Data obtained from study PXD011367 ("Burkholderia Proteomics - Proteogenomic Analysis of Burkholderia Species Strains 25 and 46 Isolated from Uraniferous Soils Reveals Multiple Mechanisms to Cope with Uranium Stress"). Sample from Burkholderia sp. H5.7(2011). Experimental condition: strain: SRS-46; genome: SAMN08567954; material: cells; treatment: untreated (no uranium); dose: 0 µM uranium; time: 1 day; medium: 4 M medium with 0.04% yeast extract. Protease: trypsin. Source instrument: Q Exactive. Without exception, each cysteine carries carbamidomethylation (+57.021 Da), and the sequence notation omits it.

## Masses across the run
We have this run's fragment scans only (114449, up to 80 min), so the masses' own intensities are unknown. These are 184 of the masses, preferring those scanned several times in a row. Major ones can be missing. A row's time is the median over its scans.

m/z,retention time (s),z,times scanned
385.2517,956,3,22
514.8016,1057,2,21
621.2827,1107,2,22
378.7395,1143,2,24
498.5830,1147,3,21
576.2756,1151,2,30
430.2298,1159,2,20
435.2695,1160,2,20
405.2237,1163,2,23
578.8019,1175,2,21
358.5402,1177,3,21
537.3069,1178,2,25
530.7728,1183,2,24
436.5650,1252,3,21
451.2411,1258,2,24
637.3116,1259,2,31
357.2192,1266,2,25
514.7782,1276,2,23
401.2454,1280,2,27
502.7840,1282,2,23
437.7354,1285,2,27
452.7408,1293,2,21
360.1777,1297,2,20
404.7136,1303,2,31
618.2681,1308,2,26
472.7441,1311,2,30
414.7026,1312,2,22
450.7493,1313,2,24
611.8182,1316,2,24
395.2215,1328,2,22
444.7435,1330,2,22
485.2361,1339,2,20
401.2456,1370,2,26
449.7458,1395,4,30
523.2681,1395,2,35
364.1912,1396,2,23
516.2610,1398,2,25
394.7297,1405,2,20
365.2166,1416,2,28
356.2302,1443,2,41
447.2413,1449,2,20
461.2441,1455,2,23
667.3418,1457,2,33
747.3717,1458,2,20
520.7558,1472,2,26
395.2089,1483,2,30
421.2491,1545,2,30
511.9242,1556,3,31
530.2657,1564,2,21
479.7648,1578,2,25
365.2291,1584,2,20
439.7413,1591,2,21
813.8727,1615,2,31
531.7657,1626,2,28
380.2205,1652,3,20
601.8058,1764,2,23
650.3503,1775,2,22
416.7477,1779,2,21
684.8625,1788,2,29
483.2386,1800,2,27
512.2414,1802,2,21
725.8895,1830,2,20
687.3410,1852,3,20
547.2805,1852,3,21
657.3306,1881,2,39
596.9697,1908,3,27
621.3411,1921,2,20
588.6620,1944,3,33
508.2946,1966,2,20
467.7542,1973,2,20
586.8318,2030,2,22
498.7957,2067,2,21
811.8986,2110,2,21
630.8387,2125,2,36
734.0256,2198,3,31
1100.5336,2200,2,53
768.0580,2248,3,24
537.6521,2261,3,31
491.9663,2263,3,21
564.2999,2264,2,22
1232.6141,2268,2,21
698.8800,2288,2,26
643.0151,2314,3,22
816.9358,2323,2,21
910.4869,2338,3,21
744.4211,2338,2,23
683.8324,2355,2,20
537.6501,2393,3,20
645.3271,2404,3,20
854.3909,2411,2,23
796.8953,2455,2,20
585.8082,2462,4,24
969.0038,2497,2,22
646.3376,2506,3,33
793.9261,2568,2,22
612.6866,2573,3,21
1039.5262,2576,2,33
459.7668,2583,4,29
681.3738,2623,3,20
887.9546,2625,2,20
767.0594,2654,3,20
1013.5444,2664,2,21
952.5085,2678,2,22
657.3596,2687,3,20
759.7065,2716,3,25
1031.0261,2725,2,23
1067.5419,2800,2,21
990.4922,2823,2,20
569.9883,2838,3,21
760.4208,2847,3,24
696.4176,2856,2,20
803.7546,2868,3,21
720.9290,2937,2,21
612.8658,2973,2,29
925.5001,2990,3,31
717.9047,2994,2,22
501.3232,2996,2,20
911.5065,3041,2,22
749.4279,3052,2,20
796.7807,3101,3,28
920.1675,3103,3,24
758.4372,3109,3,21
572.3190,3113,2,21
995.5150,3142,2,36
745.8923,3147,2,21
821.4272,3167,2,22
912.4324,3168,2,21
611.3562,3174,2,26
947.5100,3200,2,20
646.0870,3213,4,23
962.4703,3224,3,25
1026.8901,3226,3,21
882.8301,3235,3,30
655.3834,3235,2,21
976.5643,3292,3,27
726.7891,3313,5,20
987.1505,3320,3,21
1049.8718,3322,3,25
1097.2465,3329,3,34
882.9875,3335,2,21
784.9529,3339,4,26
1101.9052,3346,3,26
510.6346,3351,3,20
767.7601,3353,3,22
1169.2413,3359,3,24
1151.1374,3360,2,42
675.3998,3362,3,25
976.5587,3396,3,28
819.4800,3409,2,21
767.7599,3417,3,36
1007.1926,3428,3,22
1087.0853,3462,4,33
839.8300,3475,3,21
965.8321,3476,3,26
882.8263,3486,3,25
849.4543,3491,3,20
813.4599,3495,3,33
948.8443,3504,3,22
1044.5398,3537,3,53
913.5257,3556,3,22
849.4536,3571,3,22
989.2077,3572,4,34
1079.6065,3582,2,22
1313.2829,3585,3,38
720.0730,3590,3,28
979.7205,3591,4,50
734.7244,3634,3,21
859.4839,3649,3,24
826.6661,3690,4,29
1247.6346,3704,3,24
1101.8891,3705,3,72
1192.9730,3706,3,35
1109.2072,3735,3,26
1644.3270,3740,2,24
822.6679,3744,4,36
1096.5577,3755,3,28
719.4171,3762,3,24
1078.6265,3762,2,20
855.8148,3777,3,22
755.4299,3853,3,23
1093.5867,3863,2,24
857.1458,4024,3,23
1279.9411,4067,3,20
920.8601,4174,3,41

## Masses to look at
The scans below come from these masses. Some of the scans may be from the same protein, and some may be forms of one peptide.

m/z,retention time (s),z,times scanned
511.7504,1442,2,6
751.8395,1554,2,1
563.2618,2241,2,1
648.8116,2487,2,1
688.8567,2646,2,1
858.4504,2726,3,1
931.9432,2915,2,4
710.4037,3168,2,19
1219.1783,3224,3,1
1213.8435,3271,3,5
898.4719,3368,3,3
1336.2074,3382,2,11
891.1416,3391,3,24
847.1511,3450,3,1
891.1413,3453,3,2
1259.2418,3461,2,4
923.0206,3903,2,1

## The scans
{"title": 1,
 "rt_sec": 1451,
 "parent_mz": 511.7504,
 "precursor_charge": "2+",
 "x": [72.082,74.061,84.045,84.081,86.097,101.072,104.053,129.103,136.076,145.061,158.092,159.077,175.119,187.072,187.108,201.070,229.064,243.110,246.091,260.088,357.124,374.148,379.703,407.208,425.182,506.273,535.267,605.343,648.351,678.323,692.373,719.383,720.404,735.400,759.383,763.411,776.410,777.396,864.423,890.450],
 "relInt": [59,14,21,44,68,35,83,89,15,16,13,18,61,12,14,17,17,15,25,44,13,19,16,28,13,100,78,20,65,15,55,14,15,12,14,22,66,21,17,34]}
Sequence: SGDASVPAYR (98%)
From: Carboxymethylenebutenolidase (C5615_34890, A0A2S8I3W5, Burkholderia cepacia)
Ion assignments: 72.082 immonium V; 136.076 immonium Y; 145.061 b2; 158.092 y1-NH3; 175.119 y1; 260.088 b3; 506.273 y4; 605.343 y5; 692.373 y6; 763.411 y7
Looks chimeric with: MNQIQTMR, charge 2, m/z 511.25; its peaks: 246.091 b2; 374.148 b3; 407.208 y3; 535.267 y4; 648.351 y5; 776.410 y6; 890.450 y7

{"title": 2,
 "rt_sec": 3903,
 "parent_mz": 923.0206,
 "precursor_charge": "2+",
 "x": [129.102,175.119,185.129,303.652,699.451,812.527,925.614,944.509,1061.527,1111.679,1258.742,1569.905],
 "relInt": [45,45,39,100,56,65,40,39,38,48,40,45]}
Sequence: LAESGQFDALIALGAVIR via the M+1 peak (90%)
From: 6,7-dimethyl-8-ribityllumazine synthase (ribH, A0A105PJ05, Burkholderia ubonensis)
Ion assignments: 175.119 y1; 185.129 b2; 699.451 y7; 812.527 y8; 925.614 y9; 1111.679 y11; 1258.742 y12

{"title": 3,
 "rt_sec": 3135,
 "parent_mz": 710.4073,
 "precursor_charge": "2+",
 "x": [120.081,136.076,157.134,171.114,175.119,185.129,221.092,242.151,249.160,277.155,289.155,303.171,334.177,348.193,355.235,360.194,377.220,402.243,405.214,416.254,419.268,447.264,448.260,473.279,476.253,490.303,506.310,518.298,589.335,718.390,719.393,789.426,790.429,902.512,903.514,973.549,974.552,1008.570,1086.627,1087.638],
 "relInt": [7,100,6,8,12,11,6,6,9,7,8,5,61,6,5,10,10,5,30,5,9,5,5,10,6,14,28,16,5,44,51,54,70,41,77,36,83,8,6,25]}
Sequence: LGYLAIAPDLFAR (99%)
From: Carboxymethylenebutenolidase (C5615_34890, A0A2S8I3W5, Burkholderia cepacia)
Ion assignments: 120.081 immonium F; 136.076 immonium Y; 157.134 internal-LA-CO; 171.114 b2; 175.119 y1; 185.129 internal-LA; 221.092 internal-GY; 249.160 internal-YL-CO; 277.155 internal-YL; 334.177 b3; 348.193 internal-YLA; 405.214 internal-GYLA; 419.268 a4; 447.264 b4; 490.303 a5; 506.310 y4; 518.298 b5; 718.390 y6; 789.426 y7; 902.512 y8; 973.549 y9; 1086.627 y10

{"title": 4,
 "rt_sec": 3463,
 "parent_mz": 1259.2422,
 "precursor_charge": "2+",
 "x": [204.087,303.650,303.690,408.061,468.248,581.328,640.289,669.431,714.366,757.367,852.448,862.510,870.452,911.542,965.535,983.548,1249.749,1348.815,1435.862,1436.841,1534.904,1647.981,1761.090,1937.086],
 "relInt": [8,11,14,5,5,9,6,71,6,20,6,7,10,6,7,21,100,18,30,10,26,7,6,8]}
Sequence: LGVSGEDVLLVSVPGALEIPLALQK (90%)
From: 6,7-dimethyl-8-ribityllumazine synthase (ribH, A0A105PJ05, Burkholderia ubonensis)
Ion assignments: 581.328 internal-PGALEI; 640.289 b7-H2O; 669.431 y6; 757.367 b8; 852.448 b9-H2O; 870.452 b9; 911.542 y8; 965.535 b10-H2O; 983.548 b10; 1249.749 y12; 1348.815 y13; 1435.862 y14; 1534.904 y15; 1647.981 y16; 1761.090 y17

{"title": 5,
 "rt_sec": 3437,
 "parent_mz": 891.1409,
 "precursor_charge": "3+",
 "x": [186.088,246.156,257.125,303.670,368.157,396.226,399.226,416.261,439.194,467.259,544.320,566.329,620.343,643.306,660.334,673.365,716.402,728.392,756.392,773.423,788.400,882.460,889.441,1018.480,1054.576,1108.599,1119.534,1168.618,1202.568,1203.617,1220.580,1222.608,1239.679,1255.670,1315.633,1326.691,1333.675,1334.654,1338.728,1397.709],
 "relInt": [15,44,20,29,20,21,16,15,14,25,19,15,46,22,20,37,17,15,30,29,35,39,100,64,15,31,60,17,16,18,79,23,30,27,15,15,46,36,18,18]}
Sequence: IGLDFNLPIANAVLTTETDEQAVAR (99%)
From: a variant or close relative of 6,7-dimethyl-8-ribityllumazine synthase (ribH, A0A105PJ05, Burkholderia ubonensis)
Ion assignments: 186.088 internal-AN; 246.156 y2; 257.125 internal-ANA; 396.226 internal-PIAN; 399.226 b4; 416.261 y4; 467.259 internal-PIANA; 544.320 y5; 566.329 internal-PIANAV; 643.306 b6-NH3; 660.334 b6; 673.365 y6; 756.392 b7-NH3; 773.423 b7; 788.400 y7; 889.441 y8; 1018.480 y9; 1054.576 b10; 1119.534 y10; 1168.618 b11; 1202.568 y11-H2O; 1220.580 y11; 1239.679 b12; 1315.633 y12-H2O; 1333.675 y12; 1338.728 b13

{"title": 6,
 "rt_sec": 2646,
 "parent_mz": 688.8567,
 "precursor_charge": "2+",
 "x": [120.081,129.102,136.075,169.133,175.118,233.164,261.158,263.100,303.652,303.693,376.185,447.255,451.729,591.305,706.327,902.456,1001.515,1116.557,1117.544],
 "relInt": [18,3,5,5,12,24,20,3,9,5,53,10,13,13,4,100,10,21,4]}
Sequence: IFDVPVDTLSDR (99%)
From: Cellulose biosynthesis protein BcsE (bcsE, A0AAQ0FFL9, Burkholderia cepacia)
Ion assignments: 120.081 immonium F; 175.118 y1; 233.164 a2; 261.158 b2; 263.100 internal-FD; 376.185 b3; 451.729 y8²⁺; 591.305 y5; 706.327 y6; 902.456 y8; 1001.515 y9; 1116.557 y10

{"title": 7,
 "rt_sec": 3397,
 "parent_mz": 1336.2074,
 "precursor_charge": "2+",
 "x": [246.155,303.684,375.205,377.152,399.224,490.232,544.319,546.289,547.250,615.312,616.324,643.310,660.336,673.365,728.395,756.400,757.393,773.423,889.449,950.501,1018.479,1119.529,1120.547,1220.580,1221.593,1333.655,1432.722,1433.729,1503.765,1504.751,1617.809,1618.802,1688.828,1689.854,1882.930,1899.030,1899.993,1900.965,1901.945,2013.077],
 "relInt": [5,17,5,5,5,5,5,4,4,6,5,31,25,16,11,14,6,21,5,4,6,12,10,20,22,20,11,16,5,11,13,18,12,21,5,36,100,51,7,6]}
The same neutral mass as scan 5, in a different charge state. Recurring here: that scan's y2, y5, y6, y8, y9, y10, y11 and y12.
Sequence: IGLDFNLPIANAVLTTETDEQAVAR (99%)
From: a variant or close relative of 6,7-dimethyl-8-ribityllumazine synthase (ribH, A0A105PJ05, Burkholderia ubonensis)
Ion assignments: 246.155 y2; 375.205 internal-FNL; 399.224 b4; 490.232 internal-LDFN; 544.319 y5; 546.289 b5; 643.310 b6-NH3; 660.336 b6; 673.365 y6; 756.400 b7-NH3; 773.423 b7; 889.449 y8; 1018.479 y9; 1119.529 y10; 1220.580 y11; 1221.593 y11+i; 1333.655 y12; 1432.722 y13; 1433.729 y13+i; 1503.765 y14; 1617.809 y15; 1618.802 y15+i; 1688.828 y16

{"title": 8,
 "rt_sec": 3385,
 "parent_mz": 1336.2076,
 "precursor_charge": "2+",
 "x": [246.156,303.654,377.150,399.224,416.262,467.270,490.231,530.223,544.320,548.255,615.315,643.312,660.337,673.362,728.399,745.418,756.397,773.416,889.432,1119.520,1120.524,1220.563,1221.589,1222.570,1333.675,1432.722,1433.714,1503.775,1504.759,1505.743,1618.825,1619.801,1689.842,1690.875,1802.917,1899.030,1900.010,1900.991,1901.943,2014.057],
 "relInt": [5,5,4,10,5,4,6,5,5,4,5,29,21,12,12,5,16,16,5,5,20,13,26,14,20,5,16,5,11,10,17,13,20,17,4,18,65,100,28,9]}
Same neutral mass as scan 5, at another charge. Recurring here: that scan's y2, y4, y5, y6, y8, y10, y11 and y12.
Sequence: IGLDFNLPIANAVLTTETDEQAVAR (99%)
From: a variant or close relative of 6,7-dimethyl-8-ribityllumazine synthase (ribH, A0A105PJ05, Burkholderia ubonensis)
Ion assignments: 246.156 y2; 399.224 b4; 416.262 y4; 490.231 internal-LDFN; 544.320 y5; 643.312 b6-NH3; 660.337 b6; 673.362 y6; 756.397 b7-NH3; 773.416 b7; 889.432 y8; 1119.520 y10; 1220.563 y11; 1333.675 y12; 1432.722 y13; 1503.775 y14

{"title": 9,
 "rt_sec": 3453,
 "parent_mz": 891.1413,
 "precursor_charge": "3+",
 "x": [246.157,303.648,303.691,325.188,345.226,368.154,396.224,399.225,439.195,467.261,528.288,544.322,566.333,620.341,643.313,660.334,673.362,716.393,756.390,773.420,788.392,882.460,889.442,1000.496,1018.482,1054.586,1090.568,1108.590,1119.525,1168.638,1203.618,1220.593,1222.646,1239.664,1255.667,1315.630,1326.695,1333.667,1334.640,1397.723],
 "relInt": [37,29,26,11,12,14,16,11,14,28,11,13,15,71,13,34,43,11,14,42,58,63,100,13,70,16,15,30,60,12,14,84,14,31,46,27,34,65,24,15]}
Same precursor as scan 5 and at about the same time. The peaks in common include that scan's y5, y6, y7, y8, y9, y10, y11 and y12.
Sequence: IGLDFNLPIANAVLTTETDEQAVAR (99%)
From: a variant or close relative of 6,7-dimethyl-8-ribityllumazine synthase (ribH, A0A105PJ05, Burkholderia ubonensis)
Ion assignments: 246.157 y2; 325.188 internal-NLP; 345.226 y3; 396.224 internal-PIAN; 399.225 b4; 467.261 internal-PIANA; 528.288 b5-H2O; 544.322 y5; 566.333 internal-PIANAV; 643.313 b6-NH3; 660.334 b6; 673.362 y6; 756.390 b7-NH3; 773.420 b7; 788.392 y7; 889.442 y8; 1018.482 y9; 1054.586 b10; 1119.525 y10; 1168.638 b11; 1220.593 y11; 1222.646 b12-NH3; 1239.664 b12; 1333.667 y12

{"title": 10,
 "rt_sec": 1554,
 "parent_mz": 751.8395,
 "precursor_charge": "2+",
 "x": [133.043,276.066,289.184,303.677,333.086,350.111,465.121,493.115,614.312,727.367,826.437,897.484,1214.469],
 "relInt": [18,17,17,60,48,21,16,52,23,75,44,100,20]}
Sequence: CDGCIAVHTAEAAK (99%)
From: Alkylhydroperoxidase (VL15_02295, A0A0J5XFW2, Burkholderia cepacia)
Ion assignments: 133.043 a1; 276.066 b2; 289.184 y3; 333.086 b3; 465.121 a4; 493.115 b4; 614.312 y12²⁺; 727.367 y7; 826.437 y8; 897.484 y9; 1214.469 b11

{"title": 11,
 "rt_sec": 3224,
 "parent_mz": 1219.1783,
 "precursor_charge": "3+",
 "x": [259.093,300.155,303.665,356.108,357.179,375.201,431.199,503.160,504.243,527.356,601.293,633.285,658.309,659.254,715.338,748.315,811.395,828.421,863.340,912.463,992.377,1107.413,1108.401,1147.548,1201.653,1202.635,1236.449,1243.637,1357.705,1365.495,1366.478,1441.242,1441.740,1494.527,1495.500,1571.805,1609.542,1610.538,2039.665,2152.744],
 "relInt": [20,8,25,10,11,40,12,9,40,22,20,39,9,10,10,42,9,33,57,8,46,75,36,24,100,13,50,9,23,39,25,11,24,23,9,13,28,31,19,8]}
Sequence: VAVEMANLTM(+15.99)ALDQLGDEEDEEEDEDDEEERA (99%)
From: 6,7-dimethyl-8-ribityllumazine synthase (ribH, A0A105PJ05, Burkholderia ubonensis)
Ion assignments: 259.093 internal-EE; 300.155 internal-AVE; 357.179 internal-LDQ; 375.201 y3; 431.199 internal-AVEM; 503.160 internal-EEDE; 504.243 y4; 601.293 b6; 633.285 y5; 715.338 b7; 748.315 y6; 811.395 b8-NH3; 828.421 b8; 863.340 y7; 912.463 b9-NH3; 992.377 y8; 1107.413 y9; 1147.548 b11; 1236.449 y10; 1365.495 y11; 1494.527 y12; 1609.542 y13; 1610.538 y13+i; 2039.665 y17; 2152.744 y18

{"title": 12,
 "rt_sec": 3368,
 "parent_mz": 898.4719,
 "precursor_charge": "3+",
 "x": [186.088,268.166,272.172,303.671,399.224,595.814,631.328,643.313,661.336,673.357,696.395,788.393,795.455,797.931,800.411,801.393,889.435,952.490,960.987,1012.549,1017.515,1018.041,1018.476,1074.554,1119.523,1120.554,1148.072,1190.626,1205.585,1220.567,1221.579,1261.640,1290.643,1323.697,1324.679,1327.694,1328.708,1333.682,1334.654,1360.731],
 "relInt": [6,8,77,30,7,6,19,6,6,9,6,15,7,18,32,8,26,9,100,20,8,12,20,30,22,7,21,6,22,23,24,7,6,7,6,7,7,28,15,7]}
Sequence: none found

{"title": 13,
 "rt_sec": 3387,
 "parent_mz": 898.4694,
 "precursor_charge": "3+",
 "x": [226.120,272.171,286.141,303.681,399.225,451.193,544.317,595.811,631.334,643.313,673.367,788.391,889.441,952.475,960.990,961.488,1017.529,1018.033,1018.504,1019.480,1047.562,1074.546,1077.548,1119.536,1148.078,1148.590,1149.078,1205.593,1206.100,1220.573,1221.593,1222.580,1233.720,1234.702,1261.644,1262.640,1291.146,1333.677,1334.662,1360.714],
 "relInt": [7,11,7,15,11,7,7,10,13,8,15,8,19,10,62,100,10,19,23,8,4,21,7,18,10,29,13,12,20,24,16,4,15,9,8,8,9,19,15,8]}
Sequence: no confident match

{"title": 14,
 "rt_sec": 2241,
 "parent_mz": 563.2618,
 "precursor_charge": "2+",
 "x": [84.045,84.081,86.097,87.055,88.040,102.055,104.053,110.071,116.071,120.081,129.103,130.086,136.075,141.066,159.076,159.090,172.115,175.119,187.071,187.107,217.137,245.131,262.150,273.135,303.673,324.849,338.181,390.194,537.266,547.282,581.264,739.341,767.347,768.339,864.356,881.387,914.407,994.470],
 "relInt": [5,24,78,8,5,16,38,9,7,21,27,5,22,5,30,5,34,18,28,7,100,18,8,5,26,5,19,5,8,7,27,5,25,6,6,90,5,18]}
Sequence: MLNWNEYR (99%)
From: Alkylhydroperoxidase (VL15_02295, A0A0J5XFW2, Burkholderia cepacia)
Ion assignments: 84.045 immonium E-H2O; 86.097 immonium L/I; 87.055 immonium N; 102.055 immonium E; 104.053 immonium M; 136.075 immonium Y; 159.090 immonium W; 175.119 y1; 217.137 a2; 245.131 b2; 338.181 y2; 581.264 y4; 767.347 y5; 864.356 y6-NH3; 881.387 y6; 994.470 y7

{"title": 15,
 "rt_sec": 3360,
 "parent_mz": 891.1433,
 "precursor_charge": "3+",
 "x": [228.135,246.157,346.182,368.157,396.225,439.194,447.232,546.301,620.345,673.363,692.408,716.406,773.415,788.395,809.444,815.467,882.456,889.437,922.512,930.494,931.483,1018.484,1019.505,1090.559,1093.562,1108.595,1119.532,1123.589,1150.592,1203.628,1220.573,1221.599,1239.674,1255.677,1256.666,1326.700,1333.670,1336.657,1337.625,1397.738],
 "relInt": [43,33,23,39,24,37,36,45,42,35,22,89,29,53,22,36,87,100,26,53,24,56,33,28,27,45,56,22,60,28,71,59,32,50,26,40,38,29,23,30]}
Sequence: unknown

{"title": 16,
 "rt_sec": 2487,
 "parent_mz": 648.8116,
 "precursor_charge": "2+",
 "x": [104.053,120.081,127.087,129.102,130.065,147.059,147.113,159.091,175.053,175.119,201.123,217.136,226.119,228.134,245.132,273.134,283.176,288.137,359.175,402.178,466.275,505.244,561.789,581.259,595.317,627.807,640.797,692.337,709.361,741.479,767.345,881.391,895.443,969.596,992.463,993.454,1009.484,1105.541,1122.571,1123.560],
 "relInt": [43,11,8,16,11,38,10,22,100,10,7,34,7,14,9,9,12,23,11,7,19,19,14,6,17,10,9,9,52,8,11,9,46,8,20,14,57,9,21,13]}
Sequence: (+43.01)-MLNWNEYRK (90%)
From: Alkylhydroperoxidase (VL15_02295, A0A0J5XFW2, Burkholderia cepacia)
Ion assignments: 104.053 immonium M; 129.102 y1-H2O; 147.059 a1; 147.113 y1; 159.091 immonium W; 175.053 b1; 228.134 internal-LN; 288.137 b2; 402.178 b3; 466.275 y3; 505.244 y7²⁺; 561.789 y8²⁺; 595.317 y4; 692.337 y5-NH3; 709.361 y5; 895.443 y6; 992.463 y7-NH3; 1009.484 y7; 1105.541 y8-NH3; 1122.571 y8

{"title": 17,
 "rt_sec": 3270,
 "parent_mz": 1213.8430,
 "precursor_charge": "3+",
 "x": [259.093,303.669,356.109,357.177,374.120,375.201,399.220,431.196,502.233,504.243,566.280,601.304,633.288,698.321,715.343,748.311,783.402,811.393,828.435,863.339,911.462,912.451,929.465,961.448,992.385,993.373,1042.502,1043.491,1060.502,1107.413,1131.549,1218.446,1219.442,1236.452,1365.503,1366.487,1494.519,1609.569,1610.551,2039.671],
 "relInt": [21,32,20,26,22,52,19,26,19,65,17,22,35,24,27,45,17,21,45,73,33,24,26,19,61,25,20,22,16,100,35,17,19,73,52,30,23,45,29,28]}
Relative to scan 11, this peptide measures about 16.01 Da lighter. The peaks in common include that scan's y7, y8, y9, y10, y11, y12, y13 and y17. Shifted by that mass: that scan's b11 to 1131.549.
Sequence: VAVEMANLTMALDQLGDEEDEEEDEDDEEERA (99%)
From: 6,7-dimethyl-8-ribityllumazine synthase (ribH, A0A105PJ05, Burkholderia ubonensis)
Ion assignments: 259.093 internal-EE; 356.109 internal-DEE-H2O; 357.177 internal-LDQ; 374.120 internal-DEE; 375.201 y3; 399.220 b4; 431.196 internal-AVEM; 504.243 y4; 601.304 b6; 633.288 y5; 698.321 b7-NH3; 715.343 b7; 748.311 y6; 811.393 b8-NH3; 828.435 b8; 863.339 y7; 911.462 b9-H2O; 912.451 b9-NH3; 929.465 b9; 992.385 y8; 1042.502 b10-H2O; 1043.491 b10-NH3; 1060.502 b10; 1107.413 y9; 1131.549 b11; 1218.446 y10-H2O; 1219.442 y10-NH3; 1236.452 y10; 1365.503 y11; 1494.519 y12; 1609.569 y13; 2039.671 y17

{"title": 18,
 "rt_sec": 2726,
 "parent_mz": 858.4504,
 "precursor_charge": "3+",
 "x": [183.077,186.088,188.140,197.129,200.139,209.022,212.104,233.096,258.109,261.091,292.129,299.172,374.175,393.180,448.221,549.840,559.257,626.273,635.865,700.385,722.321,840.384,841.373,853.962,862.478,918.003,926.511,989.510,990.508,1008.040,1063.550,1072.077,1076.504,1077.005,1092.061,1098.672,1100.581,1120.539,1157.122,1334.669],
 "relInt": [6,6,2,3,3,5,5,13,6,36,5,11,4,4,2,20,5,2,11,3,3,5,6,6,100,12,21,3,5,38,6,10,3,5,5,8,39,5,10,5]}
Sequence: MEIGQYQPNLEGDGLRIGIVQSR (90%)
From: 6,7-dimethyl-8-ribityllumazine synthase (ribH, A0A105PJ05, Burkholderia ubonensis)
Ion assignments: 186.088 internal-GQ; 212.104 internal-PN; 233.096 a2; 261.091 b2; 292.129 internal-QY; 299.172 internal-IGQ; 374.175 b3; 549.840 y10²⁺; 559.257 b5; 635.865 y12²⁺; 700.385 y13²⁺; 722.321 b6; 853.962 y16-NH3²⁺; 862.478 y16²⁺; 918.003 y17-NH3²⁺; 926.511 y17²⁺; 1008.040 y18²⁺; 1063.550 y19-NH3²⁺; 1072.077 y19²⁺; 1092.061 y20-NH3²⁺; 1098.672 y10; 1100.581 y20²⁺; 1157.122 y21²⁺

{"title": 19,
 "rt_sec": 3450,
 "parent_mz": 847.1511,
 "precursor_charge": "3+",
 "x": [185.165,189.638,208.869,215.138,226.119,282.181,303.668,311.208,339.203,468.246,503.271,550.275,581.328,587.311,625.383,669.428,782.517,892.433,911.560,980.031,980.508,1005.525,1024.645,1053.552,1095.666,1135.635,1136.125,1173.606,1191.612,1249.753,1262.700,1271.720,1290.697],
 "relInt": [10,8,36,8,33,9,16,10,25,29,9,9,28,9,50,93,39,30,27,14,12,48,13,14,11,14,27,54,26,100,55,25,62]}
Sequence: LGVSGEDVLLVSVPGALEIPLALQK, carrying a sodium ion in place of a proton (+21.982 Da) at an undetermined site (40%)
From: 6,7-dimethyl-8-ribityllumazine synthase (ribH, A0A105PJ05, Burkholderia ubonensis), if the peptide is right
Ion assignments: 226.119 internal-PGA; 282.181 internal-PLA; 339.203 b4-H2O; 468.246 internal-PGALE; 581.328 internal-PGALEI; 625.383 y12²⁺; 669.428 y6; 782.517 y7; 892.433 b9; 911.560 y8; 1005.525 b10; 1024.645 y9; 1095.666 y10; 1135.635 y22²⁺; 1173.606 b12-H2O; 1191.612 b12; 1249.753 y12; 1262.700 a13; 1290.697 b13

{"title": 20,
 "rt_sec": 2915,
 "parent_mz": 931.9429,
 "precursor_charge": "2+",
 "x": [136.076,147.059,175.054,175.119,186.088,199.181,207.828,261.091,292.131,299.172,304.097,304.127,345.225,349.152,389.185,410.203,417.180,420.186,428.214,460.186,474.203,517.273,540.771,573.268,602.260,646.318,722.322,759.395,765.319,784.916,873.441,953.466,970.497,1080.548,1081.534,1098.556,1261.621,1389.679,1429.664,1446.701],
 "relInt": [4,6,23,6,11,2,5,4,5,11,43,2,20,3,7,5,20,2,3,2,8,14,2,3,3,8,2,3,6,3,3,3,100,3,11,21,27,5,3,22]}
Sequence: (+43.01)-MEIGQYQPNLEGDGLR (90%)
From: 6,7-dimethyl-8-ribityllumazine synthase (ribH, A0A105PJ05, Burkholderia ubonensis)
Ion assignments: 136.076 immonium Y; 147.059 a1; 175.054 b1; 175.119 y1; 186.088 internal-GQ; 292.131 internal-QY; 299.172 internal-IGQ; 304.097 b2; 345.225 y3; 349.152 internal-GQY; 389.185 a3; 417.180 b3; 420.186 internal-QYQ; 428.214 internal-EIGQ; 474.203 b4; 517.273 y5; 540.771 y10-H2O²⁺; 602.260 b5; 646.318 y6; 759.395 y7; 765.319 b6; 873.441 y8; 953.466 y9-NH3; 970.497 y9; 1080.548 y10-H2O; 1081.534 y10-NH3; 1098.556 y10; 1261.621 y11; 1389.679 y12; 1429.664 y13-NH3; 1446.701 y13

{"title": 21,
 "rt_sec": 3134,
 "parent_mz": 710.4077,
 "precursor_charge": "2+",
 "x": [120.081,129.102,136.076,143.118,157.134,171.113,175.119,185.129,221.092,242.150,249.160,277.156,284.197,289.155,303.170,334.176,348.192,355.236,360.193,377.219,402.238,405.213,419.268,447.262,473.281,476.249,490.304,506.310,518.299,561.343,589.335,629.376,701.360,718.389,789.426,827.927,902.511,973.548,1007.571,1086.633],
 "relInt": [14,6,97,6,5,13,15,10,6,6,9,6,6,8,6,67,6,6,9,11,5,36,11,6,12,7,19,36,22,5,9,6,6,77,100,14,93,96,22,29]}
The same precursor as scan 3 and at about the same time. Shared peaks include scan 3's b5, y1, y4, y6, y7, y8, y9 and y10.
Sequence: LGYLAIAPDLFAR (99%)
From: Carboxymethylenebutenolidase (C5615_34890, A0A2S8I3W5, Burkholderia cepacia)
Ion assignments: 120.081 immonium F; 136.076 immonium Y; 143.118 a2; 157.134 internal-LA-CO; 171.113 b2; 175.119 y1; 185.129 internal-LA; 221.092 internal-GY; 249.160 internal-YL-CO; 277.156 internal-YL; 334.176 b3; 348.192 internal-YLA; 405.213 internal-GYLA; 419.268 a4; 447.262 b4; 490.304 a5; 506.310 y4; 518.299 b5; 701.360 y6-NH3; 718.389 y6; 789.426 y7; 902.511 y8; 973.548 y9; 1086.633 y10

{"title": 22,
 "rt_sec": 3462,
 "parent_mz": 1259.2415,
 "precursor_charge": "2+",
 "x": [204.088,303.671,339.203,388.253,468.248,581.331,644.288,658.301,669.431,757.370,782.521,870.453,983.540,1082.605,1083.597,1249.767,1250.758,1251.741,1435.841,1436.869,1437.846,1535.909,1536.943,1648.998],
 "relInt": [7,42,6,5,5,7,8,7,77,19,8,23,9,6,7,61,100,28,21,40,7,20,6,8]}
Same precursor as scan 4 and at about the same time. The peaks in common include scan 4's b8, b9, b10, y6, y12 and y14.
Sequence: LGVSGEDVLLVSVPGALEIPLALQK (90%)
From: 6,7-dimethyl-8-ribityllumazine synthase (ribH, A0A105PJ05, Burkholderia ubonensis)
Ion assignments: 339.203 b4-H2O; 388.253 y3; 581.331 internal-PGALEI; 658.301 b7; 669.431 y6; 757.370 b8; 782.521 y7; 870.453 b9; 983.540 b10; 1082.605 b11; 1249.767 y12; 1435.841 y14

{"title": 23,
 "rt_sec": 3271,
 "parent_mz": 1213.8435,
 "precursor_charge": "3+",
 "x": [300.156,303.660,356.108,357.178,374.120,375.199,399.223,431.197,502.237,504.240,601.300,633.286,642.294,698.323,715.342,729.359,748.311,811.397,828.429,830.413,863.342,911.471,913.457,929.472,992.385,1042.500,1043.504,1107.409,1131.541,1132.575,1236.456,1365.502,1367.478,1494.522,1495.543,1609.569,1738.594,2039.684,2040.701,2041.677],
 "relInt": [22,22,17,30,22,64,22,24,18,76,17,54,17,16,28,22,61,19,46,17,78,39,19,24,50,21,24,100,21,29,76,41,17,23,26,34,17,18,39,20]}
Same precursor as scan 17 and at about the same time. The peaks in common include scan 17's y7, y8, y9, y10, y11, y12, y13 and y17.
Sequence: VAVEMANLTMALDQLGDEEDEEEDEDDEEERA (98%)
From: 6,7-dimethyl-8-ribityllumazine synthase (ribH, A0A105PJ05, Burkholderia ubonensis)
Ion assignments: 300.156 internal-AVE; 356.108 internal-DEE-H2O; 357.178 internal-LDQ; 374.120 internal-DEE; 375.199 y3; 399.223 b4; 431.197 internal-AVEM; 504.240 y4; 601.300 b6; 633.286 y5; 698.323 b7-NH3; 715.342 b7; 748.311 y6; 811.397 b8-NH3; 828.429 b8; 863.342 y7; 911.471 b9-H2O; 929.472 b9; 992.385 y8; 1042.500 b10-H2O; 1043.504 b10-NH3; 1107.409 y9; 1131.541 b11; 1236.456 y10; 1365.502 y11; 1494.522 y12; 1609.569 y13; 1738.594 y14; 2039.684 y17; 2040.701 y17+i

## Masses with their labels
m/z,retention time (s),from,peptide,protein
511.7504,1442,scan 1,SGDASVPAYR,Carboxymethylenebutenolidase (A0A2S8I3W5)
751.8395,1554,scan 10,CDGCIAVHTAEAAK,Alkylhydroperoxidase (A0A0J5XFW2)
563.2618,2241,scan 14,MLNWNEYR,Alkylhydroperoxidase (A0A0J5XFW2)
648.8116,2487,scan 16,(+43.01)-MLNWNEYRK,Alkylhydroperoxidase (A0A0J5XFW2)
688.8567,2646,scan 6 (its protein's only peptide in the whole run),IFDVPVDTLSDR,bcsE (rests on one peptide)
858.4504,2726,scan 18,MEIGQYQPNLEGDGLRIGIVQSR,ribH
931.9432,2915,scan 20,(+43.01)-MEIGQYQPNLEGDGLR,ribH
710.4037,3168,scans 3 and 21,LGYLAIAPDLFAR,Carboxymethylenebutenolidase (A0A2S8I3W5)
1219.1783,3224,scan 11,VAVEMANLTM(+15.99)ALDQLGDEEDEEEDEDDEEERA,ribH
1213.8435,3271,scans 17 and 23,VAVEMANLTMALDQLGDEEDEEEDEDDEEERA,ribH
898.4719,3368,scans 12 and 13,unlabelled,-
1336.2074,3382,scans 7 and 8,IGLDFNLPIANAVLTTETDEQAVAR,a variant or close relative of ribH
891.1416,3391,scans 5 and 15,IGLDFNLPIANAVLTTETDEQAVAR,a variant or close relative of ribH
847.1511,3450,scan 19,"LGVSGEDVLLVSVPGALEIPLALQK plus a sodium ion in place of a proton (+21.982 Da), site not determined (only a guess)","ribH, if the peptide is right"
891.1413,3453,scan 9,IGLDFNLPIANAVLTTETDEQAVAR,a variant or close relative of ribH
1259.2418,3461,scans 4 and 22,LGVSGEDVLLVSVPGALEIPLALQK,ribH
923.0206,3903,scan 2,LAESGQFDALIALGAVIR via the M+1 peak,ribH

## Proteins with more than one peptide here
- Scans 1, 3 and 21: 2 peptides of Carboxymethylenebutenolidase (C5615_34890, A0A2S8I3W5, Burkholderia cepacia). These scans cover residues 57-66 and 101-113 of its 291 residues.
- Scans 2, 4, 5, 7, 8, 9, 11, 17, 18, 20, 22 and 23: 6 peptides of 6,7-dimethyl-8-ribityllumazine synthase (ribH, A0A105PJ05, Burkholderia ubonensis) or of its close relatives. Scan 19 may belong here too.
- Scans 10, 14 and 16: 3 peptides of Alkylhydroperoxidase (VL15_02295, A0A0J5XFW2, Burkholderia cepacia). These scans cover residues 1-9 and 60-73 of its 111 residues.